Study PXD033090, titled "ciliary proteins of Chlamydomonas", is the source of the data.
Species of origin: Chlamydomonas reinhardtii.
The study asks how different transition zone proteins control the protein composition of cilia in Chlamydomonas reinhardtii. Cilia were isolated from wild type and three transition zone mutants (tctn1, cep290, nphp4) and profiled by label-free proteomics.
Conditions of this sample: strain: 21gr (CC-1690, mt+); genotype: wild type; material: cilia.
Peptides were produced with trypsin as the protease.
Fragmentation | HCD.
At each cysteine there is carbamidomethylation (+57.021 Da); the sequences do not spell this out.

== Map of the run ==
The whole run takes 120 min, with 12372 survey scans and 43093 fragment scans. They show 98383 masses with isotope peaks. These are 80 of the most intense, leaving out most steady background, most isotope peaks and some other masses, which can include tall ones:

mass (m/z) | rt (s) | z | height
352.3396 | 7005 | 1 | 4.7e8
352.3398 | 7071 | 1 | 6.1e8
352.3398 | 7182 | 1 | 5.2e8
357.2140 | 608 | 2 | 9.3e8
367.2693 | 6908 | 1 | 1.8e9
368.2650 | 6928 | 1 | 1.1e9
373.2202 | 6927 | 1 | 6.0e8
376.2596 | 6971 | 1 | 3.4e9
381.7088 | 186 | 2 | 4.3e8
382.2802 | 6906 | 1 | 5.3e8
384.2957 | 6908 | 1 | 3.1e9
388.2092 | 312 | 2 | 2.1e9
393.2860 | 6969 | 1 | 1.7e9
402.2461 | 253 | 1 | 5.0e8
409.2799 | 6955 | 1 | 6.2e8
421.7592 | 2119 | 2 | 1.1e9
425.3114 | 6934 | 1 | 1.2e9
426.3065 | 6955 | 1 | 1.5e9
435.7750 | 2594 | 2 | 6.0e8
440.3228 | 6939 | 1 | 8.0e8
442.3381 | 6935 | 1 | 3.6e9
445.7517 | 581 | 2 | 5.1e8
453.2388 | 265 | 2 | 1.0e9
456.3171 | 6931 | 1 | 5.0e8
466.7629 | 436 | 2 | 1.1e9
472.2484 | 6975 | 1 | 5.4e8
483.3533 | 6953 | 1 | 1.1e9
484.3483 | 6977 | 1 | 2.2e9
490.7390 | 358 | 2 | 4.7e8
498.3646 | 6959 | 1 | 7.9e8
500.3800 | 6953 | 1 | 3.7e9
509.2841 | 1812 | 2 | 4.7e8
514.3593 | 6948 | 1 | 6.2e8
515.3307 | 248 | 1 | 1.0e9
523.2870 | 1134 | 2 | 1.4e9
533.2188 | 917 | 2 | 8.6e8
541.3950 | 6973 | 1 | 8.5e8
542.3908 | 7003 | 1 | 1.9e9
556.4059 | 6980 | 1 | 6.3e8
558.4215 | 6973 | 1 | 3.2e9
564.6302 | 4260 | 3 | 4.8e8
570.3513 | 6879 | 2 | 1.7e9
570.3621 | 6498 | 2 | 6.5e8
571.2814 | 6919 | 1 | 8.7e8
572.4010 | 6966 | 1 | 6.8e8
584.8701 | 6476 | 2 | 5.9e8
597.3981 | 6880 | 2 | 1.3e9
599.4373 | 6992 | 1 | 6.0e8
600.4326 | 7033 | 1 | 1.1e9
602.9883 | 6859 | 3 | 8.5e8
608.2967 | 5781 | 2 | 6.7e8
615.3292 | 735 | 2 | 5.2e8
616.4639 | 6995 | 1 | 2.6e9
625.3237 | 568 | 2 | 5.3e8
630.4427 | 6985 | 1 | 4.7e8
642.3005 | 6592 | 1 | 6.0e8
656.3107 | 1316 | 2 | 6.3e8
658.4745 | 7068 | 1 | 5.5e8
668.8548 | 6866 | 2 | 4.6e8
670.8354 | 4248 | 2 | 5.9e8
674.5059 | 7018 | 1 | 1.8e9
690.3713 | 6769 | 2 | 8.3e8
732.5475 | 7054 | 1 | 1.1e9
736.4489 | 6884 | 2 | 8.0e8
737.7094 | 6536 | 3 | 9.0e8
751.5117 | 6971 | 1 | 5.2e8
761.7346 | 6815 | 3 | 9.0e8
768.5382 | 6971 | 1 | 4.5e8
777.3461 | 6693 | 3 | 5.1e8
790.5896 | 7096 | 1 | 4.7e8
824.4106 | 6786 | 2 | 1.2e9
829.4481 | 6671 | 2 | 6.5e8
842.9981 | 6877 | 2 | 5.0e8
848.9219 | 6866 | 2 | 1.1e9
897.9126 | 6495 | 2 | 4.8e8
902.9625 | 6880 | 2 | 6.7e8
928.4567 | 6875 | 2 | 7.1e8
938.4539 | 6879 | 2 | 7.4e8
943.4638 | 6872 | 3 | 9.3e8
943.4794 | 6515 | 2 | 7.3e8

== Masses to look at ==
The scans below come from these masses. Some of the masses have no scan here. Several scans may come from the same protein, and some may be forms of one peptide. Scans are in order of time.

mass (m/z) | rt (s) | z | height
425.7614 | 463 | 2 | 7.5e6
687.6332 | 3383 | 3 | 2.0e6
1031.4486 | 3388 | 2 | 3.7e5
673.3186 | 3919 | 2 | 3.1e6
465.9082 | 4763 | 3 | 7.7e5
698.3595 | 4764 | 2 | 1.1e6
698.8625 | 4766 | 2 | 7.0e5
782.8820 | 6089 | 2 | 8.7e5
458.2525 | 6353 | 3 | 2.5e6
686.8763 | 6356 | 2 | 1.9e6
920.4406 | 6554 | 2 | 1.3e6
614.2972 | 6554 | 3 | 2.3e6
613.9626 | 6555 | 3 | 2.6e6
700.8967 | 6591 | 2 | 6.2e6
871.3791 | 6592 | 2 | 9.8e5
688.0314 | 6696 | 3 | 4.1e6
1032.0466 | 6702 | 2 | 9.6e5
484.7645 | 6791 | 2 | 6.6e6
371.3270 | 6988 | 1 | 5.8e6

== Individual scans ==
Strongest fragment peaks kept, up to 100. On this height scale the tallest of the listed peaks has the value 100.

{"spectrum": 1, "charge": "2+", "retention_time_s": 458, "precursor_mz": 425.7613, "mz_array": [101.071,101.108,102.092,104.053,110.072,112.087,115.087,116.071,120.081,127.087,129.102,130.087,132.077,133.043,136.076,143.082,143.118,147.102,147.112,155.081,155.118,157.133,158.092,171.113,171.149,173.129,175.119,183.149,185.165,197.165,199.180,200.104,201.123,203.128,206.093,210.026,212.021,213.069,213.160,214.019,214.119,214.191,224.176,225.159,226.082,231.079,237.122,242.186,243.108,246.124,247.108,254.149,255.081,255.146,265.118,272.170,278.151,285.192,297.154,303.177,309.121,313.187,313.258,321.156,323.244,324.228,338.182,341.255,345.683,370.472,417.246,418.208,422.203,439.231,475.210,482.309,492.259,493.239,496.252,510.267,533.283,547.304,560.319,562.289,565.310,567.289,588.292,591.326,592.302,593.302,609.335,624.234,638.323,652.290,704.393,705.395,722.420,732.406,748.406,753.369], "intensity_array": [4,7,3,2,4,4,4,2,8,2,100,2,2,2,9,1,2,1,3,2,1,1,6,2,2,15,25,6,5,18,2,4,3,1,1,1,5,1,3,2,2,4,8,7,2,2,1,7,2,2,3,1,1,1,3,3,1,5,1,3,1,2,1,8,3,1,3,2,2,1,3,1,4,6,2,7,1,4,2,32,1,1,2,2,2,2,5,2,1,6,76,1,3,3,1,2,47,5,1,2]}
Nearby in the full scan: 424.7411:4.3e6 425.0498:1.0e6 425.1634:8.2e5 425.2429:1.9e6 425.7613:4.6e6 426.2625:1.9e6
Match: KLVATYR, secure, 99%
Source protein: Dynein axonemal heavy chain 7 (CHLRE_05g244250v5, A0A2K3DSC5)
Fragment matches:
m/z 101.11: a1
m/z 112.09: imm R-NH3
m/z 136.08: imm Y
m/z 143.12: int VA-CO
m/z 158.09: y1-NH3
m/z 171.11: int VA
m/z 175.12: y1
m/z 185.17: int LV-CO
m/z 213.16: int LV
m/z 214.19: a2
m/z 224.18: b2-H2O
m/z 225.16: b2-NH3
m/z 237.12: int TY-CO
m/z 242.19: b2
m/z 247.11: int TY-H2O
m/z 265.12: int TY
m/z 313.26: a3
m/z 321.16: y2-NH3
m/z 323.24: b3-H2O
m/z 324.23: b3-NH3
m/z 338.18: y2
m/z 341.26: b3
m/z 417.25: parent-NH3^2
m/z 422.20: y3-NH3
m/z 439.23: y3
m/z 492.26: y4-H2O
m/z 493.24: y4-NH3
m/z 510.27: y4
m/z 591.33: y5-H2O
m/z 609.34: y5
m/z 705.40: y6-NH3
m/z 722.42: y6

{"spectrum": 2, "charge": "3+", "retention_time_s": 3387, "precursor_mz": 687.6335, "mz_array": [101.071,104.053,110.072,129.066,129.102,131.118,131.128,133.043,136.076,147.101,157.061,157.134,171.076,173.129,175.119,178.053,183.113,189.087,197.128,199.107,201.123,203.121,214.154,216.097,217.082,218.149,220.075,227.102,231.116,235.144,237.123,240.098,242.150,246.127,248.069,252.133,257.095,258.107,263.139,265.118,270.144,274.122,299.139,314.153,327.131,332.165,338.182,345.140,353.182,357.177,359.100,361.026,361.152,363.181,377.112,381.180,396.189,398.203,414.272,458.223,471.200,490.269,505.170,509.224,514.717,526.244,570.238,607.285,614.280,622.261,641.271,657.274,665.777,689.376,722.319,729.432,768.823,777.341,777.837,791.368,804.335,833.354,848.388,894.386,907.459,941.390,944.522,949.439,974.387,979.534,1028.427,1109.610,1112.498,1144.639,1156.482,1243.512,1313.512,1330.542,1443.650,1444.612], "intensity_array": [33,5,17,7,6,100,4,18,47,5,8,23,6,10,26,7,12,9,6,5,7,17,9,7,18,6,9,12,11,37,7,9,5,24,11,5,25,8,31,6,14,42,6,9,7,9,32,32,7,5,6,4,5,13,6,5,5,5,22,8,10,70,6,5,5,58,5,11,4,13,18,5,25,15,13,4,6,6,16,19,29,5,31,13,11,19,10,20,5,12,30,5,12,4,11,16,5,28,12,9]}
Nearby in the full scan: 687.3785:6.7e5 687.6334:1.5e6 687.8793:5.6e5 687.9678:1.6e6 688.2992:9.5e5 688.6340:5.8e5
Match: LCSEQLSSQSHYDYGMR, secure, 99%
Source protein: Dynein axonemal heavy chain 7 (CHLRE_05g244250v5, A0A2K3DSC5)
Fragment matches:
m/z 101.07: imm Q
m/z 104.05: imm M
m/z 110.07: imm H
m/z 133.04: imm C(cam)
m/z 136.08: imm Y
m/z 175.12: y1
m/z 246.13: a2
m/z 274.12: b2
m/z 327.13: int SEQ-H2O
m/z 345.14: int SEQ
m/z 359.10: int CSE-H2O
m/z 361.15: b3
m/z 363.18: y3
m/z 377.11: int CSE
m/z 458.22: int SEQL
m/z 471.20: y7^2
m/z 505.17: int CSEQ
m/z 514.72: y8^2
m/z 526.24: y4
m/z 570.24: y9-NH3^2
m/z 622.26: y10^2
m/z 641.27: y5
m/z 665.78: y11^2
m/z 722.32: y12^2
m/z 777.34: y13-H2O^2
m/z 777.84: y13-NH3^2
m/z 804.34: y6
m/z 894.39: y15^2
m/z 941.39: y7
m/z 1028.43: y8
m/z 1156.48: y9
m/z 1243.51: y10
m/z 1313.51: y11-NH3
m/z 1330.54: y11

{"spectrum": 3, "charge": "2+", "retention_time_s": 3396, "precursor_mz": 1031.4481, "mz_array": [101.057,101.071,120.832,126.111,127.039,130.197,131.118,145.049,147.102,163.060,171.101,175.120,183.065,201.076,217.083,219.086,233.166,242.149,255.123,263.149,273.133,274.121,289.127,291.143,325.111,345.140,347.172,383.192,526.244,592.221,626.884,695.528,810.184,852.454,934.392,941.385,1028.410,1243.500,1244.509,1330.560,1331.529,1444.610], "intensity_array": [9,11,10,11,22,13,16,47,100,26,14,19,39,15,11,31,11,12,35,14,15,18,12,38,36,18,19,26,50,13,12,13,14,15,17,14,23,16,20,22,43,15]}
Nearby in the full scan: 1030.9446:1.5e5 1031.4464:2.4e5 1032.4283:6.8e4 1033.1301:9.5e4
Match: LCSEQLSSQSHYDYGMR via the M+1 peak, favoured, 70%; else LCSEQLSSQ[+0.9840]SHYDYGMR, outside chance, 20%
Deamidation and a 13C precursor both add about 1 Da.
Source protein: Dynein axonemal heavy chain 7 (CHLRE_05g244250v5, A0A2K3DSC5)
Fragment matches (top candidate):
m/z 101.07: imm Q
m/z 175.12: y1
m/z 274.12: b2
m/z 526.24: y4
m/z 941.39: y7
m/z 1028.41: y8
m/z 1243.50: y10
m/z 1244.51: y10+i
m/z 1330.56: y11

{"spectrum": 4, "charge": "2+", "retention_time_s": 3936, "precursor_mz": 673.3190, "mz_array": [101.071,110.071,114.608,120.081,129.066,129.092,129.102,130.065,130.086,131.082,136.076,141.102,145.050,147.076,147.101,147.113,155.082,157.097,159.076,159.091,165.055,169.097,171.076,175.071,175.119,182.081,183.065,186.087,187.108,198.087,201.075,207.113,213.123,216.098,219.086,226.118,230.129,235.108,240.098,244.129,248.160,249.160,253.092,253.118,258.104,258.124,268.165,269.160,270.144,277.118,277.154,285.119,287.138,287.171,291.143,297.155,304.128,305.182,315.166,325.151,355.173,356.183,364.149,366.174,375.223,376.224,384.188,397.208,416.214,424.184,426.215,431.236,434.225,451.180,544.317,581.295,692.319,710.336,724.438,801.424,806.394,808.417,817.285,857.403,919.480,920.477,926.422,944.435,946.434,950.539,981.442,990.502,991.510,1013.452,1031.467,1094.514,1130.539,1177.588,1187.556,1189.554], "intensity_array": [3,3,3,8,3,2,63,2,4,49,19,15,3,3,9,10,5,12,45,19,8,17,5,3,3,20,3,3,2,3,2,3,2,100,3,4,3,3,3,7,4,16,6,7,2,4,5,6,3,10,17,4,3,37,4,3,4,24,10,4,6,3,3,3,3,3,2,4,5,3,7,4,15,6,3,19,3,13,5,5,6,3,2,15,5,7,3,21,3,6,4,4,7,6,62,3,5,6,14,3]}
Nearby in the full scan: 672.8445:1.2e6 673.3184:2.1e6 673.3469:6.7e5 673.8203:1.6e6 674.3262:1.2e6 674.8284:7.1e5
Match: SAGVSSFEFEGTK, secure, 99%
Source protein: Dynein axonemal heavy chain 7 (CHLRE_05g244250v5, A0A2K3DSC5)
Fragment matches:
m/z 101.07: int AG-CO
m/z 120.08: imm F
m/z 129.07: int AG
m/z 129.10: y1-H2O
m/z 130.09: y1-NH3
m/z 131.08: a2
m/z 147.08: int SS-CO
m/z 147.11: y1
m/z 157.10: int GV
m/z 159.08: b2
m/z 169.10: int VS-H2O
m/z 175.07: int SS
m/z 187.11: int VS
m/z 198.09: b3-H2O
m/z 207.11: int SF-CO
m/z 216.10: b3
m/z 226.12: int GVS-H2O
m/z 235.11: int SF
m/z 244.13: int GVS
m/z 248.16: y2
m/z 277.12: int FE
m/z 287.17: y3-H2O
m/z 297.16: b4-H2O
m/z 305.18: y3
m/z 315.17: b4
m/z 364.15: int SFE
m/z 384.19: b5-H2O
m/z 416.21: y4-H2O
m/z 424.18: int FEF
m/z 434.23: y4
m/z 451.18: int SSFE
m/z 581.30: y5
m/z 692.32: y6-H2O
m/z 710.34: y6
m/z 857.40: y7
m/z 926.42: y8-H2O
m/z 944.44: y8
m/z 1013.45: y9-H2O
m/z 1031.47: y9
m/z 1130.54: y10
m/z 1187.56: y11

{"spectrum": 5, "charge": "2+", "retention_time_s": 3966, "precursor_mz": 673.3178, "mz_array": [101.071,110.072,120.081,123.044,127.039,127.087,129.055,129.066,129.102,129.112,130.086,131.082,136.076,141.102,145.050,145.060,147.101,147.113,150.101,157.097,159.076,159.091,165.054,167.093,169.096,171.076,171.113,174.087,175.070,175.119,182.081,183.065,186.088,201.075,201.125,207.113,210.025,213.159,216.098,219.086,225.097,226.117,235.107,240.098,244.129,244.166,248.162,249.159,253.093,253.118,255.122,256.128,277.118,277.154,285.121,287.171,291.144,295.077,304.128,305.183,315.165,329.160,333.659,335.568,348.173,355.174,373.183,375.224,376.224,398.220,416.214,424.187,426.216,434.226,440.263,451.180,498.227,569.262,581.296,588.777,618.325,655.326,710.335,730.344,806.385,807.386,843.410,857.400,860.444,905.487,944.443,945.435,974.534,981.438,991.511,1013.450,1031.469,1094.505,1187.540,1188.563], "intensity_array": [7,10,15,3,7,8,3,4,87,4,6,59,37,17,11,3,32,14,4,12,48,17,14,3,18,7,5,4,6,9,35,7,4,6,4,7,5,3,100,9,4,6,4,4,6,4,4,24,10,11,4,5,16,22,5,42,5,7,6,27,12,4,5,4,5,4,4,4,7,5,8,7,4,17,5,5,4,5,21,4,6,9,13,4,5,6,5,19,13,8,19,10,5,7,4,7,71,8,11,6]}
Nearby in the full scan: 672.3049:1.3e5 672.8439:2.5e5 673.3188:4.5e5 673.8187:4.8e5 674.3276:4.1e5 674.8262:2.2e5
Same precursor as scan 4. Shared peaks include scan 4's y3, y4, y5, y6, y7, y8, y9 and y11.
Match: SAGVSSFEFEGTK, secure, 99%
Source protein: Dynein axonemal heavy chain 7 (CHLRE_05g244250v5, A0A2K3DSC5)
Fragment matches:
m/z 101.07: int AG-CO
m/z 120.08: imm F
m/z 129.07: int AG
m/z 129.10: y1-H2O
m/z 130.09: y1-NH3
m/z 131.08: a2
m/z 147.11: y1
m/z 157.10: int GV
m/z 159.08: b2
m/z 175.07: int SS
m/z 207.11: int SF-CO
m/z 216.10: b3
m/z 226.12: int GVS-H2O
m/z 235.11: int SF
m/z 244.13: int GVS
m/z 248.16: y2
m/z 277.12: int FE
m/z 287.17: y3-H2O
m/z 305.18: y3
m/z 315.17: b4
m/z 416.21: y4-H2O
m/z 424.19: int FEF
m/z 434.23: y4
m/z 451.18: int SSFE
m/z 581.30: y5
m/z 710.34: y6
m/z 857.40: y7
m/z 944.44: y8
m/z 1013.45: y9-H2O
m/z 1031.47: y9
m/z 1187.54: y11

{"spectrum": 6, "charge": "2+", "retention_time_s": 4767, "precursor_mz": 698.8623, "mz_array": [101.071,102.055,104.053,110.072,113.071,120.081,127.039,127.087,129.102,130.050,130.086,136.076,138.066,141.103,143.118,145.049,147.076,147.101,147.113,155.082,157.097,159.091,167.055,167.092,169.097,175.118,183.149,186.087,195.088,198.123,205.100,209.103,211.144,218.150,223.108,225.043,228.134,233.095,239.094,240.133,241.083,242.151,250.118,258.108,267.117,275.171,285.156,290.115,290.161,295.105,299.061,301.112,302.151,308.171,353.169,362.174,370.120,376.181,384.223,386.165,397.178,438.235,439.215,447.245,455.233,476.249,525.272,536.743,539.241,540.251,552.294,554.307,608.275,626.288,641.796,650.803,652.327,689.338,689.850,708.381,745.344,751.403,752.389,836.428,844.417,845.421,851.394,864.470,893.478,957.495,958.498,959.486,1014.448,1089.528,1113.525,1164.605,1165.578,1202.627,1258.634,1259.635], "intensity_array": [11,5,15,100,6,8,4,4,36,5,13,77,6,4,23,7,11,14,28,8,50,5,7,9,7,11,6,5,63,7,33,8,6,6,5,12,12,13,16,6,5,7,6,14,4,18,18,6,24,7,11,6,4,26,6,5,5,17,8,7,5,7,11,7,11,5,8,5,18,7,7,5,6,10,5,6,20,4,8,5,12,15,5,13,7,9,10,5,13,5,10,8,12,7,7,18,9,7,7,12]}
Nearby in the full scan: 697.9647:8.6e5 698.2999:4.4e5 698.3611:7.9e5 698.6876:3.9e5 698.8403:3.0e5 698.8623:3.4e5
Match: HGLMLVGYSYGAK via the M+1 peak, secure, 99%
Source protein: Dynein axonemal heavy chain 7 (CHLRE_05g244250v5, A0A2K3DSC5)
Fragment matches:
m/z 104.05: imm M
m/z 110.07: imm H
m/z 129.10: y1-H2O
m/z 130.09: y1-NH3
m/z 136.08: imm Y
m/z 147.11: y1
m/z 167.09: a2
m/z 195.09: b2
m/z 218.15: y2
m/z 275.17: y3
m/z 290.16: b3-H2O
m/z 302.15: int GLM
m/z 308.17: b3
m/z 438.24: y4
m/z 439.22: b4
m/z 525.27: y5
m/z 552.29: b5
m/z 689.85: parent-NH3^2
m/z 708.38: b7
m/z 745.34: y7
m/z 844.42: y8
m/z 845.42: y8+i
m/z 957.50: y9
m/z 958.50: y9+i
m/z 1258.63: y12
m/z 1259.64: y12+i

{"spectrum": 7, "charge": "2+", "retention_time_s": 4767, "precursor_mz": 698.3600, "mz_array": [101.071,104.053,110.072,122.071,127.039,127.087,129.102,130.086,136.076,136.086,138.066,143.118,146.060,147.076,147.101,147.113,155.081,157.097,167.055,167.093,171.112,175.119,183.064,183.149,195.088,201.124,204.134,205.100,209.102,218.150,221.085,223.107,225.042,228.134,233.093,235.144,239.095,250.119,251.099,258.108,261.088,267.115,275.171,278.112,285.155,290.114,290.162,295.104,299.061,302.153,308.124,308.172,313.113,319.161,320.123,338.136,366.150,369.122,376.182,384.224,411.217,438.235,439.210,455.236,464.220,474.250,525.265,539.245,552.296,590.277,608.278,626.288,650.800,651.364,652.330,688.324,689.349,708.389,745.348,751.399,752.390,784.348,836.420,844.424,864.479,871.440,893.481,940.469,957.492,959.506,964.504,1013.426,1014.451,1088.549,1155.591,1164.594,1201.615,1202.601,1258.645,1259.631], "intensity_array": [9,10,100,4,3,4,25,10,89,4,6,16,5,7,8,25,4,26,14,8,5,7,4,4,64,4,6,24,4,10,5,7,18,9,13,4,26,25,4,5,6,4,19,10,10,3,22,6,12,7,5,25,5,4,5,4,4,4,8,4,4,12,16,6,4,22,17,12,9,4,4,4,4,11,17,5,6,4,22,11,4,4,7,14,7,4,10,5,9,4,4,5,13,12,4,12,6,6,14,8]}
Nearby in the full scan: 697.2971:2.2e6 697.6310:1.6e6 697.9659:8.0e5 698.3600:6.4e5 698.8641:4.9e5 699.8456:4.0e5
Match: HGLMLVGYSYGAK, secure, 99%
Source protein: Dynein axonemal heavy chain 7 (CHLRE_05g244250v5, A0A2K3DSC5)
Fragment matches:
m/z 104.05: imm M
m/z 110.07: imm H
m/z 129.10: y1-H2O
m/z 130.09: y1-NH3
m/z 136.08: imm Y
m/z 143.12: int GL-CO
m/z 147.11: y1
m/z 157.10: int VG
m/z 167.09: a2
m/z 171.11: int GL
m/z 195.09: b2
m/z 201.12: y2-NH3
m/z 218.15: y2
m/z 275.17: y3
m/z 290.11: int GYS-H2O
m/z 290.16: b3-H2O
m/z 302.15: int GLM
m/z 308.12: int GYS
m/z 308.17: b3
m/z 411.22: a4
m/z 438.24: y4
m/z 439.21: b4
m/z 525.27: y5
m/z 552.30: b5
m/z 651.36: b6
m/z 688.32: y6
m/z 689.35: parent-H2O^2
m/z 708.39: b7
m/z 745.35: y7
m/z 844.42: y8
m/z 871.44: b8
m/z 940.47: b9-H2O
m/z 957.49: y9
m/z 1088.55: y10
m/z 1201.62: y11
m/z 1258.65: y12

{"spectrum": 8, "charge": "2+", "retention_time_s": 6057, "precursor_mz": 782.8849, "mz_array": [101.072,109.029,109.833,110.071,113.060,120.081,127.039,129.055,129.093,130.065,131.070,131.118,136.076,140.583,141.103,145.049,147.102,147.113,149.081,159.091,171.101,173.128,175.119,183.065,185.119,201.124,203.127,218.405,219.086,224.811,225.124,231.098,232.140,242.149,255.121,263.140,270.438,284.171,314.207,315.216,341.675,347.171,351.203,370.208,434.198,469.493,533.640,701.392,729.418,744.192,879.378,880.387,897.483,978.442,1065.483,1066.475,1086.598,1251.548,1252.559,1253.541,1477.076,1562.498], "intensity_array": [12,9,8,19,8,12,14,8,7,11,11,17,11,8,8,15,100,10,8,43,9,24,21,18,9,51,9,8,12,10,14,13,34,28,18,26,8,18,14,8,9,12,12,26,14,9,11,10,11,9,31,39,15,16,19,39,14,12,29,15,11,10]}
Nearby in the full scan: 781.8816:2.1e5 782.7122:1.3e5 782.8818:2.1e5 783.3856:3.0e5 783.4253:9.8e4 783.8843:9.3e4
Match: SLIWSVGATTDSDGR, secure, 99%
Source protein: Dynein axonemal heavy chain 7 (CHLRE_05g244250v5, A0A2K3DSC5)
Fragment matches:
m/z 159.09: imm W
m/z 173.13: a2
m/z 175.12: y1
m/z 201.12: b2
m/z 232.14: y2
m/z 314.21: b3
m/z 347.17: y3
m/z 434.20: y4
m/z 879.38: y9
m/z 897.48: b9-H2O
m/z 978.44: y10
m/z 1065.48: y11
m/z 1251.55: y12

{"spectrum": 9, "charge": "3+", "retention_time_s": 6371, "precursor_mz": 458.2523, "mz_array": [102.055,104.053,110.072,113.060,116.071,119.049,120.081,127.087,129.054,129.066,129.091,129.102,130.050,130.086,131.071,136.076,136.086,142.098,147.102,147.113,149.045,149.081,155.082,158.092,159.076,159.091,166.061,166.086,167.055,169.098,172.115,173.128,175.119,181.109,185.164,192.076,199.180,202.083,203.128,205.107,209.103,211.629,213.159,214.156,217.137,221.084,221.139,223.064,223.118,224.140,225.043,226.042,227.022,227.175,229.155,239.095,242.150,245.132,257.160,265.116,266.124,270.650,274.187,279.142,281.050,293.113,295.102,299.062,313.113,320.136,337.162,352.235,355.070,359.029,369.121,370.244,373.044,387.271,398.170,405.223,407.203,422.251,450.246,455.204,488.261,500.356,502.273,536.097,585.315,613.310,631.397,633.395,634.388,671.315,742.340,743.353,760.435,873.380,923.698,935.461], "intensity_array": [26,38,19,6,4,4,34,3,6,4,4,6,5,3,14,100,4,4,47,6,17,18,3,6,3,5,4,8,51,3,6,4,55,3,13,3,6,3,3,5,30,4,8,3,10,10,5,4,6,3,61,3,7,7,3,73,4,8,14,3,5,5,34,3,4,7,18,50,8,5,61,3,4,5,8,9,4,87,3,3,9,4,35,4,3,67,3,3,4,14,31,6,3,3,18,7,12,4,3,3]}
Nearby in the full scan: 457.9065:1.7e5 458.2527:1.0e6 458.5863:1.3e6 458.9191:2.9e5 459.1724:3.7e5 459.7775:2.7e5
Match: AHQLYEMILVR, secure, 99%
Source protein: Dynein axonemal heavy chain 7 (CHLRE_05g244250v5, A0A2K3DSC5)
Fragment matches:
m/z 102.06: imm E
m/z 104.05: imm M
m/z 110.07: imm H
m/z 136.08: imm Y
m/z 158.09: y1-NH3
m/z 175.12: y1
m/z 181.11: a2
m/z 185.16: int LV-CO
m/z 199.18: int IL-CO
m/z 209.10: b2
m/z 213.16: int LV
m/z 214.16: int QL-CO
m/z 217.14: int MI-CO
m/z 227.18: int IL
m/z 242.15: int QL
m/z 245.13: int MI
m/z 257.16: y2-NH3
m/z 265.12: int YE-CO
m/z 266.12: int HQ
m/z 274.19: y2
m/z 293.11: int YE
m/z 320.14: b3-NH3
m/z 337.16: b3
m/z 370.24: y3-NH3
m/z 387.27: y3
m/z 422.25: a4
m/z 450.25: b4
m/z 500.36: y4
m/z 585.32: a5
m/z 613.31: b5
m/z 631.40: y5
m/z 760.44: y6

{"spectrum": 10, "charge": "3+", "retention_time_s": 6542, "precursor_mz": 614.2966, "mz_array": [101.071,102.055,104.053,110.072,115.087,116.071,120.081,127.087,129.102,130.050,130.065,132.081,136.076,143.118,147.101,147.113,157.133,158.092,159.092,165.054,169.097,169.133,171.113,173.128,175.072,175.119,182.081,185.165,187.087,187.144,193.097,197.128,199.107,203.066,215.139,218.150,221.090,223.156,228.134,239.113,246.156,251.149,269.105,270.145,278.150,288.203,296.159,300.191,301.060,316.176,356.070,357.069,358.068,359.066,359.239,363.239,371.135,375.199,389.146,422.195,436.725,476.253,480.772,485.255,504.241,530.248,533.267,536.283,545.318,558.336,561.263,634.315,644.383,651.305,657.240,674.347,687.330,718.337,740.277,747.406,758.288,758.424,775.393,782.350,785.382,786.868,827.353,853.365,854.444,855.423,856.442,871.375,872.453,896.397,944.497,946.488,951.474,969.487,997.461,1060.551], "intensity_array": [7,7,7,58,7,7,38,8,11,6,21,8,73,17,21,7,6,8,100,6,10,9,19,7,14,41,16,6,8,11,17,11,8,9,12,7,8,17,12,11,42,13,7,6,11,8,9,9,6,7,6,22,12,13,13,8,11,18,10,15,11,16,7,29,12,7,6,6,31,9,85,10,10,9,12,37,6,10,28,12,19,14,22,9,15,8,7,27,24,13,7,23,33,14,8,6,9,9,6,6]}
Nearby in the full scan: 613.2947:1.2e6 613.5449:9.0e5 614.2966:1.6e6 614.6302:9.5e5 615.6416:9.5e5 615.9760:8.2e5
Match: DSWMHTLPPTLGEEAR via the M+1 peak, secure, 99%
Source protein: Dynein axonemal heavy chain 7 (CHLRE_05g244250v5, A0A2K3DSC5)
Fragment matches:
m/z 102.06: imm E
m/z 104.05: imm M
m/z 110.07: imm H
m/z 143.12: int LG-CO
m/z 158.09: y1-NH3
m/z 159.09: imm W
m/z 171.11: int LG
m/z 175.07: a2
m/z 175.12: y1
m/z 187.14: int TL-CO
m/z 197.13: int TL-H2O
m/z 199.11: int PT
m/z 203.07: b2
m/z 215.14: int TL
m/z 239.11: int HT
m/z 246.16: y2
m/z 269.11: int MH
m/z 278.15: int PPT-H2O
m/z 296.16: int PPT
m/z 371.14: b3-H2O
m/z 375.20: y3
m/z 389.15: b3
m/z 436.73: y8^2
m/z 476.25: y9-H2O^2
m/z 485.26: y9^2
m/z 504.24: y4
m/z 561.26: y5
m/z 657.24: b5
m/z 674.35: y6
m/z 740.28: b6-H2O
m/z 758.29: b6
m/z 775.39: y7
m/z 853.37: b7-H2O
m/z 854.44: y8-H2O
m/z 855.42: y8-NH3
m/z 871.38: b7
m/z 872.45: y8
m/z 969.49: y9

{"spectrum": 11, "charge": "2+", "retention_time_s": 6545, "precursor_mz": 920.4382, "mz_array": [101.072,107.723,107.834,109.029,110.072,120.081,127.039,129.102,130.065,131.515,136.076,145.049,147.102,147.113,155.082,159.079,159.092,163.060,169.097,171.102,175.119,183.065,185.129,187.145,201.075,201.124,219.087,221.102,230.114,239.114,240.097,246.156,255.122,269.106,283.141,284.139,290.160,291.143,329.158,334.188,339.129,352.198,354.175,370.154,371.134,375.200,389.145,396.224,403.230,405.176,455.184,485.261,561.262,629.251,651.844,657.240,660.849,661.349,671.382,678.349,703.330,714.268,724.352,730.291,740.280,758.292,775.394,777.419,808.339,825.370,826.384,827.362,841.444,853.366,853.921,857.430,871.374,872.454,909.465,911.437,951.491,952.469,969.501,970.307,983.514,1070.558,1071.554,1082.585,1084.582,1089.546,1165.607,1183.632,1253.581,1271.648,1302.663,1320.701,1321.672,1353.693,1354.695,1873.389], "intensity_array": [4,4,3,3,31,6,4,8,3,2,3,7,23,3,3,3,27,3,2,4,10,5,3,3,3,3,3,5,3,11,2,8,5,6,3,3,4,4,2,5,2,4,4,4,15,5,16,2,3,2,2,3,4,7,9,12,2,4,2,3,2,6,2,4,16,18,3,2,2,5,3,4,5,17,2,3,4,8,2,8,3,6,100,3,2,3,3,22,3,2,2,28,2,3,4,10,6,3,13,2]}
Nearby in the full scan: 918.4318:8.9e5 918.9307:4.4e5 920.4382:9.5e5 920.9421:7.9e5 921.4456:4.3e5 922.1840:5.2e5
Match: DSWMHTLPPTLGEEAR, secure, 99%
Source protein: Dynein axonemal heavy chain 7 (CHLRE_05g244250v5, A0A2K3DSC5)
Fragment matches:
m/z 110.07: imm H
m/z 159.09: imm W
m/z 175.12: y1
m/z 221.10: int HT-H2O
m/z 239.11: int HT
m/z 246.16: y2
m/z 269.11: int MH
m/z 334.19: int HTL-H2O
m/z 352.20: int HTL
m/z 370.15: int MHT
m/z 371.13: b3-H2O
m/z 375.20: y3
m/z 389.15: b3
m/z 455.18: int WMH
m/z 561.26: y5
m/z 629.25: a5
m/z 651.84: y12-H2O^2
m/z 657.24: b5
m/z 660.85: y12^2
m/z 740.28: b6-H2O
m/z 758.29: b6
m/z 775.39: y7
m/z 853.37: b7-H2O
m/z 853.92: y15-H2O^2
m/z 871.37: b7
m/z 872.45: y8
m/z 911.44: parent-H2O^2
m/z 951.49: y9-H2O
m/z 952.47: y9-NH3
m/z 969.50: y9
m/z 1082.59: y10
m/z 1183.63: y11
m/z 1320.70: y12

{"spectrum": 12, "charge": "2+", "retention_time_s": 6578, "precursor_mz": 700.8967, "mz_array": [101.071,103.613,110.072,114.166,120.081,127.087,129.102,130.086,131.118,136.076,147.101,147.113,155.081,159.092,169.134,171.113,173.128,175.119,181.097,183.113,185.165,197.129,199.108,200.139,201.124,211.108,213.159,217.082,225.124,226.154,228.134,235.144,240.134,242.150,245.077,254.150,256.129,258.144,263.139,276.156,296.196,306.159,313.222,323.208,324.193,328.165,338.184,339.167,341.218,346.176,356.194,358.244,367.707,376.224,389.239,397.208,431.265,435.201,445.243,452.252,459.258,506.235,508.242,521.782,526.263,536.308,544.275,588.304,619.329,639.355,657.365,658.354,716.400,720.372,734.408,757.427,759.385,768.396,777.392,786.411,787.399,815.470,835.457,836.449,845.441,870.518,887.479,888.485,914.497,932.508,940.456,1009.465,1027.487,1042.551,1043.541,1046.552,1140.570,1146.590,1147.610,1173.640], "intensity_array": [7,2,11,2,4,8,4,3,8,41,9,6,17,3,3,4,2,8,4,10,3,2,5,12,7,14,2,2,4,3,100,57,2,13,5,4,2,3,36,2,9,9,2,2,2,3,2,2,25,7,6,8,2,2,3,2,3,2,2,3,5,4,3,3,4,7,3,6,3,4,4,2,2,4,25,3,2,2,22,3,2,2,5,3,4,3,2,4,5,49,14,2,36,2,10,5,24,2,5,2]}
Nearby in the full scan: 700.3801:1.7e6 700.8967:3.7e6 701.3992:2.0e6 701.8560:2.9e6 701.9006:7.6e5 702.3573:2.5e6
Match: LNLQPTPTFLEK, secure, 99%
Source protein: Dynein axonemal heavy chain 7 (CHLRE_05g244250v5, A0A2K3DSC5)
Fragment matches:
m/z 101.07: imm Q
m/z 120.08: imm F
m/z 129.10: y1-H2O
m/z 130.09: y1-NH3
m/z 147.11: y1
m/z 200.14: a2
m/z 211.11: b2-NH3
m/z 228.13: b2
m/z 258.14: y2-H2O
m/z 276.16: y2
m/z 313.22: a3
m/z 323.21: b3-H2O
m/z 324.19: b3-NH3
m/z 328.17: int PTF-H2O
m/z 341.22: b3
m/z 346.18: int PTF
m/z 356.19: int NLQ
m/z 367.71: y6^2
m/z 389.24: y3
m/z 397.21: int PTPT
m/z 452.25: b4-NH3
m/z 459.26: int PTFL
m/z 521.78: y9-H2O^2
m/z 536.31: y4
m/z 544.28: int PTPTF
m/z 588.30: int PTFLE
m/z 657.37: int PTPTFL
m/z 716.40: y6-H2O
m/z 734.41: y6
m/z 835.46: y7
m/z 914.50: y8-H2O
m/z 932.51: y8
m/z 1042.55: y9-H2O
m/z 1043.54: y9-NH3
Probably mixed in: YVISYGTLAEMR [z=2] - y1 175.12, b2 263.14, y2 306.16, b3 376.22, y3 435.20, y4 506.24, y6 720.37, y7 777.39, y8 940.46, y9 1027.49, y10 1140.57

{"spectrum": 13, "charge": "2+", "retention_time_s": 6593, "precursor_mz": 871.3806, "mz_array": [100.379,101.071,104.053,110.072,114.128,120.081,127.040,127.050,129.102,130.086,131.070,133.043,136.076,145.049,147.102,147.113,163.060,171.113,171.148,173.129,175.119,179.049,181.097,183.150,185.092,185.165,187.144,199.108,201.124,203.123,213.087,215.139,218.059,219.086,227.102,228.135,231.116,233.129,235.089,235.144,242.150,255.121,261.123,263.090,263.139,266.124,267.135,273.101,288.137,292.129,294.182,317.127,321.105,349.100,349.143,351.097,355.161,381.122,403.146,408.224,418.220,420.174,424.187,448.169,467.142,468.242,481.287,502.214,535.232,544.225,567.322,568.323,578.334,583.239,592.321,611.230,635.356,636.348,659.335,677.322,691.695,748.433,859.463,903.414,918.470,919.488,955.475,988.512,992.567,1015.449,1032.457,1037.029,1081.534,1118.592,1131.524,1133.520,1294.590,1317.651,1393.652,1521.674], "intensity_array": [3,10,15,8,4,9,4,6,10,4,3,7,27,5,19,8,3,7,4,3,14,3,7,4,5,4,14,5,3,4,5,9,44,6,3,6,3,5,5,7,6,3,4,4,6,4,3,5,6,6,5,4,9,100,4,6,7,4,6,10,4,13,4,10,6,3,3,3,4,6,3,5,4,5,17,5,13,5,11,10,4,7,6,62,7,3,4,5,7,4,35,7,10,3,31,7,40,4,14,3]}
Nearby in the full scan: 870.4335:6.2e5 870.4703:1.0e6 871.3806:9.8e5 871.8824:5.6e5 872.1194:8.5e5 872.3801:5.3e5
Match: CGMVYVEPEQMGWR, secure, 99%
Source protein: Dynein axonemal heavy chain 7 (CHLRE_05g244250v5, A0A2K3DSC5)
Fragment matches:
m/z 101.07: imm Q
m/z 104.05: imm M
m/z 133.04: a1
m/z 136.08: imm Y
m/z 175.12: y1
m/z 199.11: int EP-CO
m/z 203.12: int MV-CO
m/z 218.06: b2
m/z 227.10: int EP
m/z 231.12: int MV
m/z 235.14: int VY-CO
m/z 263.14: int VY
m/z 288.14: int GMV
m/z 317.13: int QMG
m/z 321.11: a3
m/z 349.10: b3
m/z 355.16: int PEQ
m/z 418.22: y3
m/z 420.17: a4
m/z 448.17: b4
m/z 583.24: a5
m/z 611.23: b5
m/z 677.32: y5
m/z 903.41: y7
m/z 1032.46: y8
m/z 1131.52: y9
m/z 1294.59: y10
m/z 1393.65: y11

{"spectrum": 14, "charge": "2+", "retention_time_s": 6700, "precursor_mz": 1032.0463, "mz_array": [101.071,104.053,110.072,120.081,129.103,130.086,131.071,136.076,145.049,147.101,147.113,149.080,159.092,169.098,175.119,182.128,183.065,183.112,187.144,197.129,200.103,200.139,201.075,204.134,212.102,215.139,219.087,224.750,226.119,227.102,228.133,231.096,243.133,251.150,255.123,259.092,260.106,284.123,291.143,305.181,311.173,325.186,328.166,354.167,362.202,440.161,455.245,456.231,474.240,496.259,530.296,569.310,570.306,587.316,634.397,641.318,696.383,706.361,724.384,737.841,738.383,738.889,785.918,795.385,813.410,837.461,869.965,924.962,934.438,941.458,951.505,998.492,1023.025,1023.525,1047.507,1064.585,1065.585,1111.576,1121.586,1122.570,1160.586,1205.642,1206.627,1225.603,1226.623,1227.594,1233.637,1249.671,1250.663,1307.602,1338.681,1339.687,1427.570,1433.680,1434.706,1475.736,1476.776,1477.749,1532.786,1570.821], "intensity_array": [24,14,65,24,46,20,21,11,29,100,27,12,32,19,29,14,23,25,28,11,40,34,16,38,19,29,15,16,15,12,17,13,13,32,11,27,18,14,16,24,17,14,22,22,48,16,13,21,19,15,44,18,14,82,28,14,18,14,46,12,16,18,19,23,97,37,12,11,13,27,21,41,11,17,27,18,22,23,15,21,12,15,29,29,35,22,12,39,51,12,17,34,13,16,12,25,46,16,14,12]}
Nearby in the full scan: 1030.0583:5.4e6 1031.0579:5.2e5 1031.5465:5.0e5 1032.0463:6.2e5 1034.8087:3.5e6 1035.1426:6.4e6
Match: TLMGAIHLNLGGAPEGPAGTGK via the M+1 peak, uncertain, 50%; else TLMGALHLNLGGAPEGPAGTGK via the M+1 peak, uncertain, 50%
The sequence fits with Ile and with Leu.
Source protein: Dynein axonemal heavy chain 7 (CHLRE_05g244250v5, A0A2K3DSC5)
Fragment matches (top candidate):
m/z 104.05: imm M
m/z 110.07: imm H
m/z 129.10: y1-H2O
m/z 130.09: y1-NH3
m/z 147.11: y1
m/z 169.10: int AP
m/z 187.14: a2
m/z 197.13: b2-H2O
m/z 200.14: int LN-CO
m/z 204.13: y2
m/z 215.14: b2
m/z 226.12: int GAP
m/z 227.10: int PE
m/z 228.13: int LN
m/z 251.15: int IH
m/z 260.11: int MGA
m/z 284.12: int PEG
m/z 305.18: y3
m/z 328.17: b3-H2O
m/z 362.20: y4
m/z 456.23: b5-H2O
m/z 474.24: b5
m/z 530.30: y6
m/z 569.31: b6-H2O
m/z 587.32: b6
m/z 696.38: a7
m/z 706.36: b7-H2O
m/z 724.38: b7
m/z 738.38: b15^2
m/z 738.89: b15^2+i
m/z 785.92: y17-H2O^2
m/z 795.39: y9-H2O
m/z 813.41: y9
m/z 837.46: b8
m/z 941.46: y11
m/z 951.51: b9
m/z 998.49: y12
m/z 1023.03: parent-NH3^2
m/z 1023.53: parent-NH3^2+i
m/z 1064.59: b10
m/z 1065.59: b10+i
m/z 1111.58: y13
m/z 1225.60: y14
m/z 1249.67: b13
m/z 1338.68: y15
m/z 1339.69: y15+i
m/z 1475.74: y16
m/z 1532.79: b16
m/z 1570.82: y17-H2O

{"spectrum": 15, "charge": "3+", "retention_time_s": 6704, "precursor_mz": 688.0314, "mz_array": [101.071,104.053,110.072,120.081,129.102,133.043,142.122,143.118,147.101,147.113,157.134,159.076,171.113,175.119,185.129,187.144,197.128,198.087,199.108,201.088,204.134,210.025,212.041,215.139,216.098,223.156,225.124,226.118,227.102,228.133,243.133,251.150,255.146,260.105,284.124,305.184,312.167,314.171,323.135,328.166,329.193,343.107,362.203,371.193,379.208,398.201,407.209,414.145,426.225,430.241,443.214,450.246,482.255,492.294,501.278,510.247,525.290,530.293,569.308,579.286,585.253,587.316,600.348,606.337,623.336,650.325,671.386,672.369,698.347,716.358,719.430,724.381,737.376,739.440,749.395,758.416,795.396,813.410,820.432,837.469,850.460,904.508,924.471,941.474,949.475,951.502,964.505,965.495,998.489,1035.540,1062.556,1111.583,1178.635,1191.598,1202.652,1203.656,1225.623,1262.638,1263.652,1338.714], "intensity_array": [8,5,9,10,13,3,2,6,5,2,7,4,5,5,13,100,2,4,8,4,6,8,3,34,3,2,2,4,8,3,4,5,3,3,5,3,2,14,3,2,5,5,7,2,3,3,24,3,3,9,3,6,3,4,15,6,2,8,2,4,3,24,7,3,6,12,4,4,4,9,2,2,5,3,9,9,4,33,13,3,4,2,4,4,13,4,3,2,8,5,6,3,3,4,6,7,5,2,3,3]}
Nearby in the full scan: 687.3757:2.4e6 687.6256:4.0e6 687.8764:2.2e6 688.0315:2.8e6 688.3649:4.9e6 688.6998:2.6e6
Match: TLMGAIHLNLGGAPEGPAGTGK, uncertain, 50%; else TLMGALHLNLGGAPEGPAGTGK, uncertain, 50%
The sequence fits with Ile and with Leu.
Source protein: Dynein axonemal heavy chain 7 (CHLRE_05g244250v5, A0A2K3DSC5)
Fragment matches (top candidate):
m/z 104.05: imm M
m/z 110.07: imm H
m/z 129.10: y1-H2O
m/z 143.12: int LG-CO
m/z 147.11: y1
m/z 157.13: int AI-CO
m/z 159.08: int GT
m/z 171.11: int LG
m/z 185.13: int AI
m/z 187.14: a2
m/z 197.13: b2-H2O
m/z 199.11: int PE-CO
m/z 204.13: y2
m/z 215.14: b2
m/z 223.16: int IH-CO
m/z 226.12: int GAP
m/z 227.10: int PE
m/z 228.13: int LN
m/z 251.15: int IH
m/z 260.11: int MGA
m/z 284.12: int PEG
m/z 305.18: y3
m/z 328.17: b3-H2O
m/z 362.20: y4
m/z 379.21: int GAIH
m/z 398.20: y9-H2O^2
m/z 407.21: y9^2
m/z 530.29: y6
m/z 569.31: b6-H2O
m/z 698.35: y8-H2O
m/z 716.36: y8
m/z 724.38: b7
m/z 795.40: y9-H2O
m/z 813.41: y9
m/z 837.47: b8
m/z 924.47: y20^2
m/z 941.47: y11
m/z 949.48: b21-H2O^2
m/z 951.50: b9
m/z 998.49: y12
m/z 1111.58: y13
m/z 1178.64: b12
m/z 1225.62: y14
Probably mixed in: AGSASGTAIGAASTVTIKPTFVSAVATGPR [z=4] - y1 175.12, b3 216.10, y3 329.19, y4 430.24, y5 501.28, y6 600.35, y7 671.39, y8 758.42, y12 1202.65

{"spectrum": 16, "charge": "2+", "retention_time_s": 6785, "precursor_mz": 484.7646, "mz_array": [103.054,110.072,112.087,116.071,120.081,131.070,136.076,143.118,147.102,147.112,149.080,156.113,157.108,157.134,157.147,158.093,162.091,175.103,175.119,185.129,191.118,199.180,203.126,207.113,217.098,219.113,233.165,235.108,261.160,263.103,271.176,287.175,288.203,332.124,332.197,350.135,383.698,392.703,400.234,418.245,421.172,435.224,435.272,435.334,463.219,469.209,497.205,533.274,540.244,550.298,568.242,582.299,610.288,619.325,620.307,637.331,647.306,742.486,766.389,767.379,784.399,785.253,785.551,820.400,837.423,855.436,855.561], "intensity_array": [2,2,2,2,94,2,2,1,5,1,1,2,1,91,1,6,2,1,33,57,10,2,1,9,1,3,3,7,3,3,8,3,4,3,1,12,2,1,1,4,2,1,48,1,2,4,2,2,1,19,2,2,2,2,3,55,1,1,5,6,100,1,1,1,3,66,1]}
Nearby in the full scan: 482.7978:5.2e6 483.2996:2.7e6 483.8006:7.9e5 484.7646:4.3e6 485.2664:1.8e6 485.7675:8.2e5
Match: IAFSDFLR, secure, 99%
Source protein: Dynein axonemal heavy chain 7 (CHLRE_05g244250v5, A0A2K3DSC5)
Fragment matches:
m/z 112.09: imm R-NH3
m/z 120.08: imm F
m/z 157.11: y1-H2O
m/z 157.13: a2
m/z 158.09: y1-NH3
m/z 175.12: y1
m/z 185.13: b2
m/z 191.12: int AF-CO
m/z 207.11: int FS-CO
m/z 217.10: int FS-H2O
m/z 219.11: int AF
m/z 233.17: int FL-CO
m/z 235.11: int FS
m/z 261.16: int FL
m/z 263.10: int DF
m/z 271.18: y2-NH3
m/z 288.20: y2
m/z 332.12: int FSD-H2O
m/z 332.20: b3
m/z 350.14: int FSD
m/z 383.70: y6-H2O^2
m/z 392.70: y6^2
m/z 418.25: y3-NH3
m/z 421.17: int AFSD
m/z 435.27: y3
m/z 463.22: int SDFL
m/z 497.21: int FSDF
m/z 533.27: y4-NH3
m/z 550.30: y4
m/z 619.33: y5-H2O
m/z 620.31: y5-NH3
m/z 637.33: y5
m/z 766.39: y6-H2O
m/z 767.38: y6-NH3
m/z 784.40: y6
m/z 837.42: y7-H2O
m/z 855.44: y7

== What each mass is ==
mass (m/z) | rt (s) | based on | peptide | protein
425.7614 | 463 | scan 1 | KLVATYR | Dynein axonemal heavy chain 7 (A0A2K3DSC5)
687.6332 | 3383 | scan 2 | LCSEQLSSQSHYDYGMR | Dynein axonemal heavy chain 7 (A0A2K3DSC5)
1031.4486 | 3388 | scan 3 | LCSEQLSSQSHYDYGMR via the M+1 peak (uncertain) | Dynein axonemal heavy chain 7 (A0A2K3DSC5)
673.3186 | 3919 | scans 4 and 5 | SAGVSSFEFEGTK | Dynein axonemal heavy chain 7 (A0A2K3DSC5)
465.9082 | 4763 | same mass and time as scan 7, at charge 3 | HGLMLVGYSYGAK | Dynein axonemal heavy chain 7 (A0A2K3DSC5)
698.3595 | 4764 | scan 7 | HGLMLVGYSYGAK | Dynein axonemal heavy chain 7 (A0A2K3DSC5)
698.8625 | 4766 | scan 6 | HGLMLVGYSYGAK via the M+1 peak | Dynein axonemal heavy chain 7 (A0A2K3DSC5)
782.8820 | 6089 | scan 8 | SLIWSVGATTDSDGR | Dynein axonemal heavy chain 7 (A0A2K3DSC5)
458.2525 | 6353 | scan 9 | AHQLYEMILVR | Dynein axonemal heavy chain 7 (A0A2K3DSC5)
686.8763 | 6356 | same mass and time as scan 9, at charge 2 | AHQLYEMILVR | Dynein axonemal heavy chain 7 (A0A2K3DSC5)
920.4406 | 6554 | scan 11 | DSWMHTLPPTLGEEAR | Dynein axonemal heavy chain 7 (A0A2K3DSC5)
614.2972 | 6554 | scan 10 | DSWMHTLPPTLGEEAR via the M+1 peak | Dynein axonemal heavy chain 7 (A0A2K3DSC5)
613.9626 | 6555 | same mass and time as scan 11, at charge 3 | DSWMHTLPPTLGEEAR | Dynein axonemal heavy chain 7 (A0A2K3DSC5)
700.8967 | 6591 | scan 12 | LNLQPTPTFLEK | Dynein axonemal heavy chain 7 (A0A2K3DSC5)
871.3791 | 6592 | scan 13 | CGMVYVEPEQMGWR | Dynein axonemal heavy chain 7 (A0A2K3DSC5)
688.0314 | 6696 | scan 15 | TLMGAIHLNLGGAPEGPAGTGK (I or L uncertain) | Dynein axonemal heavy chain 7 (A0A2K3DSC5)
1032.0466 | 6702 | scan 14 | TLMGAIHLNLGGAPEGPAGTGK via the M+1 peak (I or L uncertain) | Dynein axonemal heavy chain 7 (A0A2K3DSC5)
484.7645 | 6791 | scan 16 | IAFSDFLR | Dynein axonemal heavy chain 7 (A0A2K3DSC5)
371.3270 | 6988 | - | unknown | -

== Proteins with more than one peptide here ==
- Scans 1, 2, 3, 4, 5, 6, 7, 8, 9, 10, 11, 12, 13, 14, 15 and 16: 11 peptides of Dynein axonemal heavy chain 7 (CHLRE_05g244250v5, A0A2K3DSC5). These scans cover residues 1593-1614, 1685-1697, 1760-1783, 1860-1895, 2027-2040, 2044-2059 and 2132-2154 of its 4309 residues.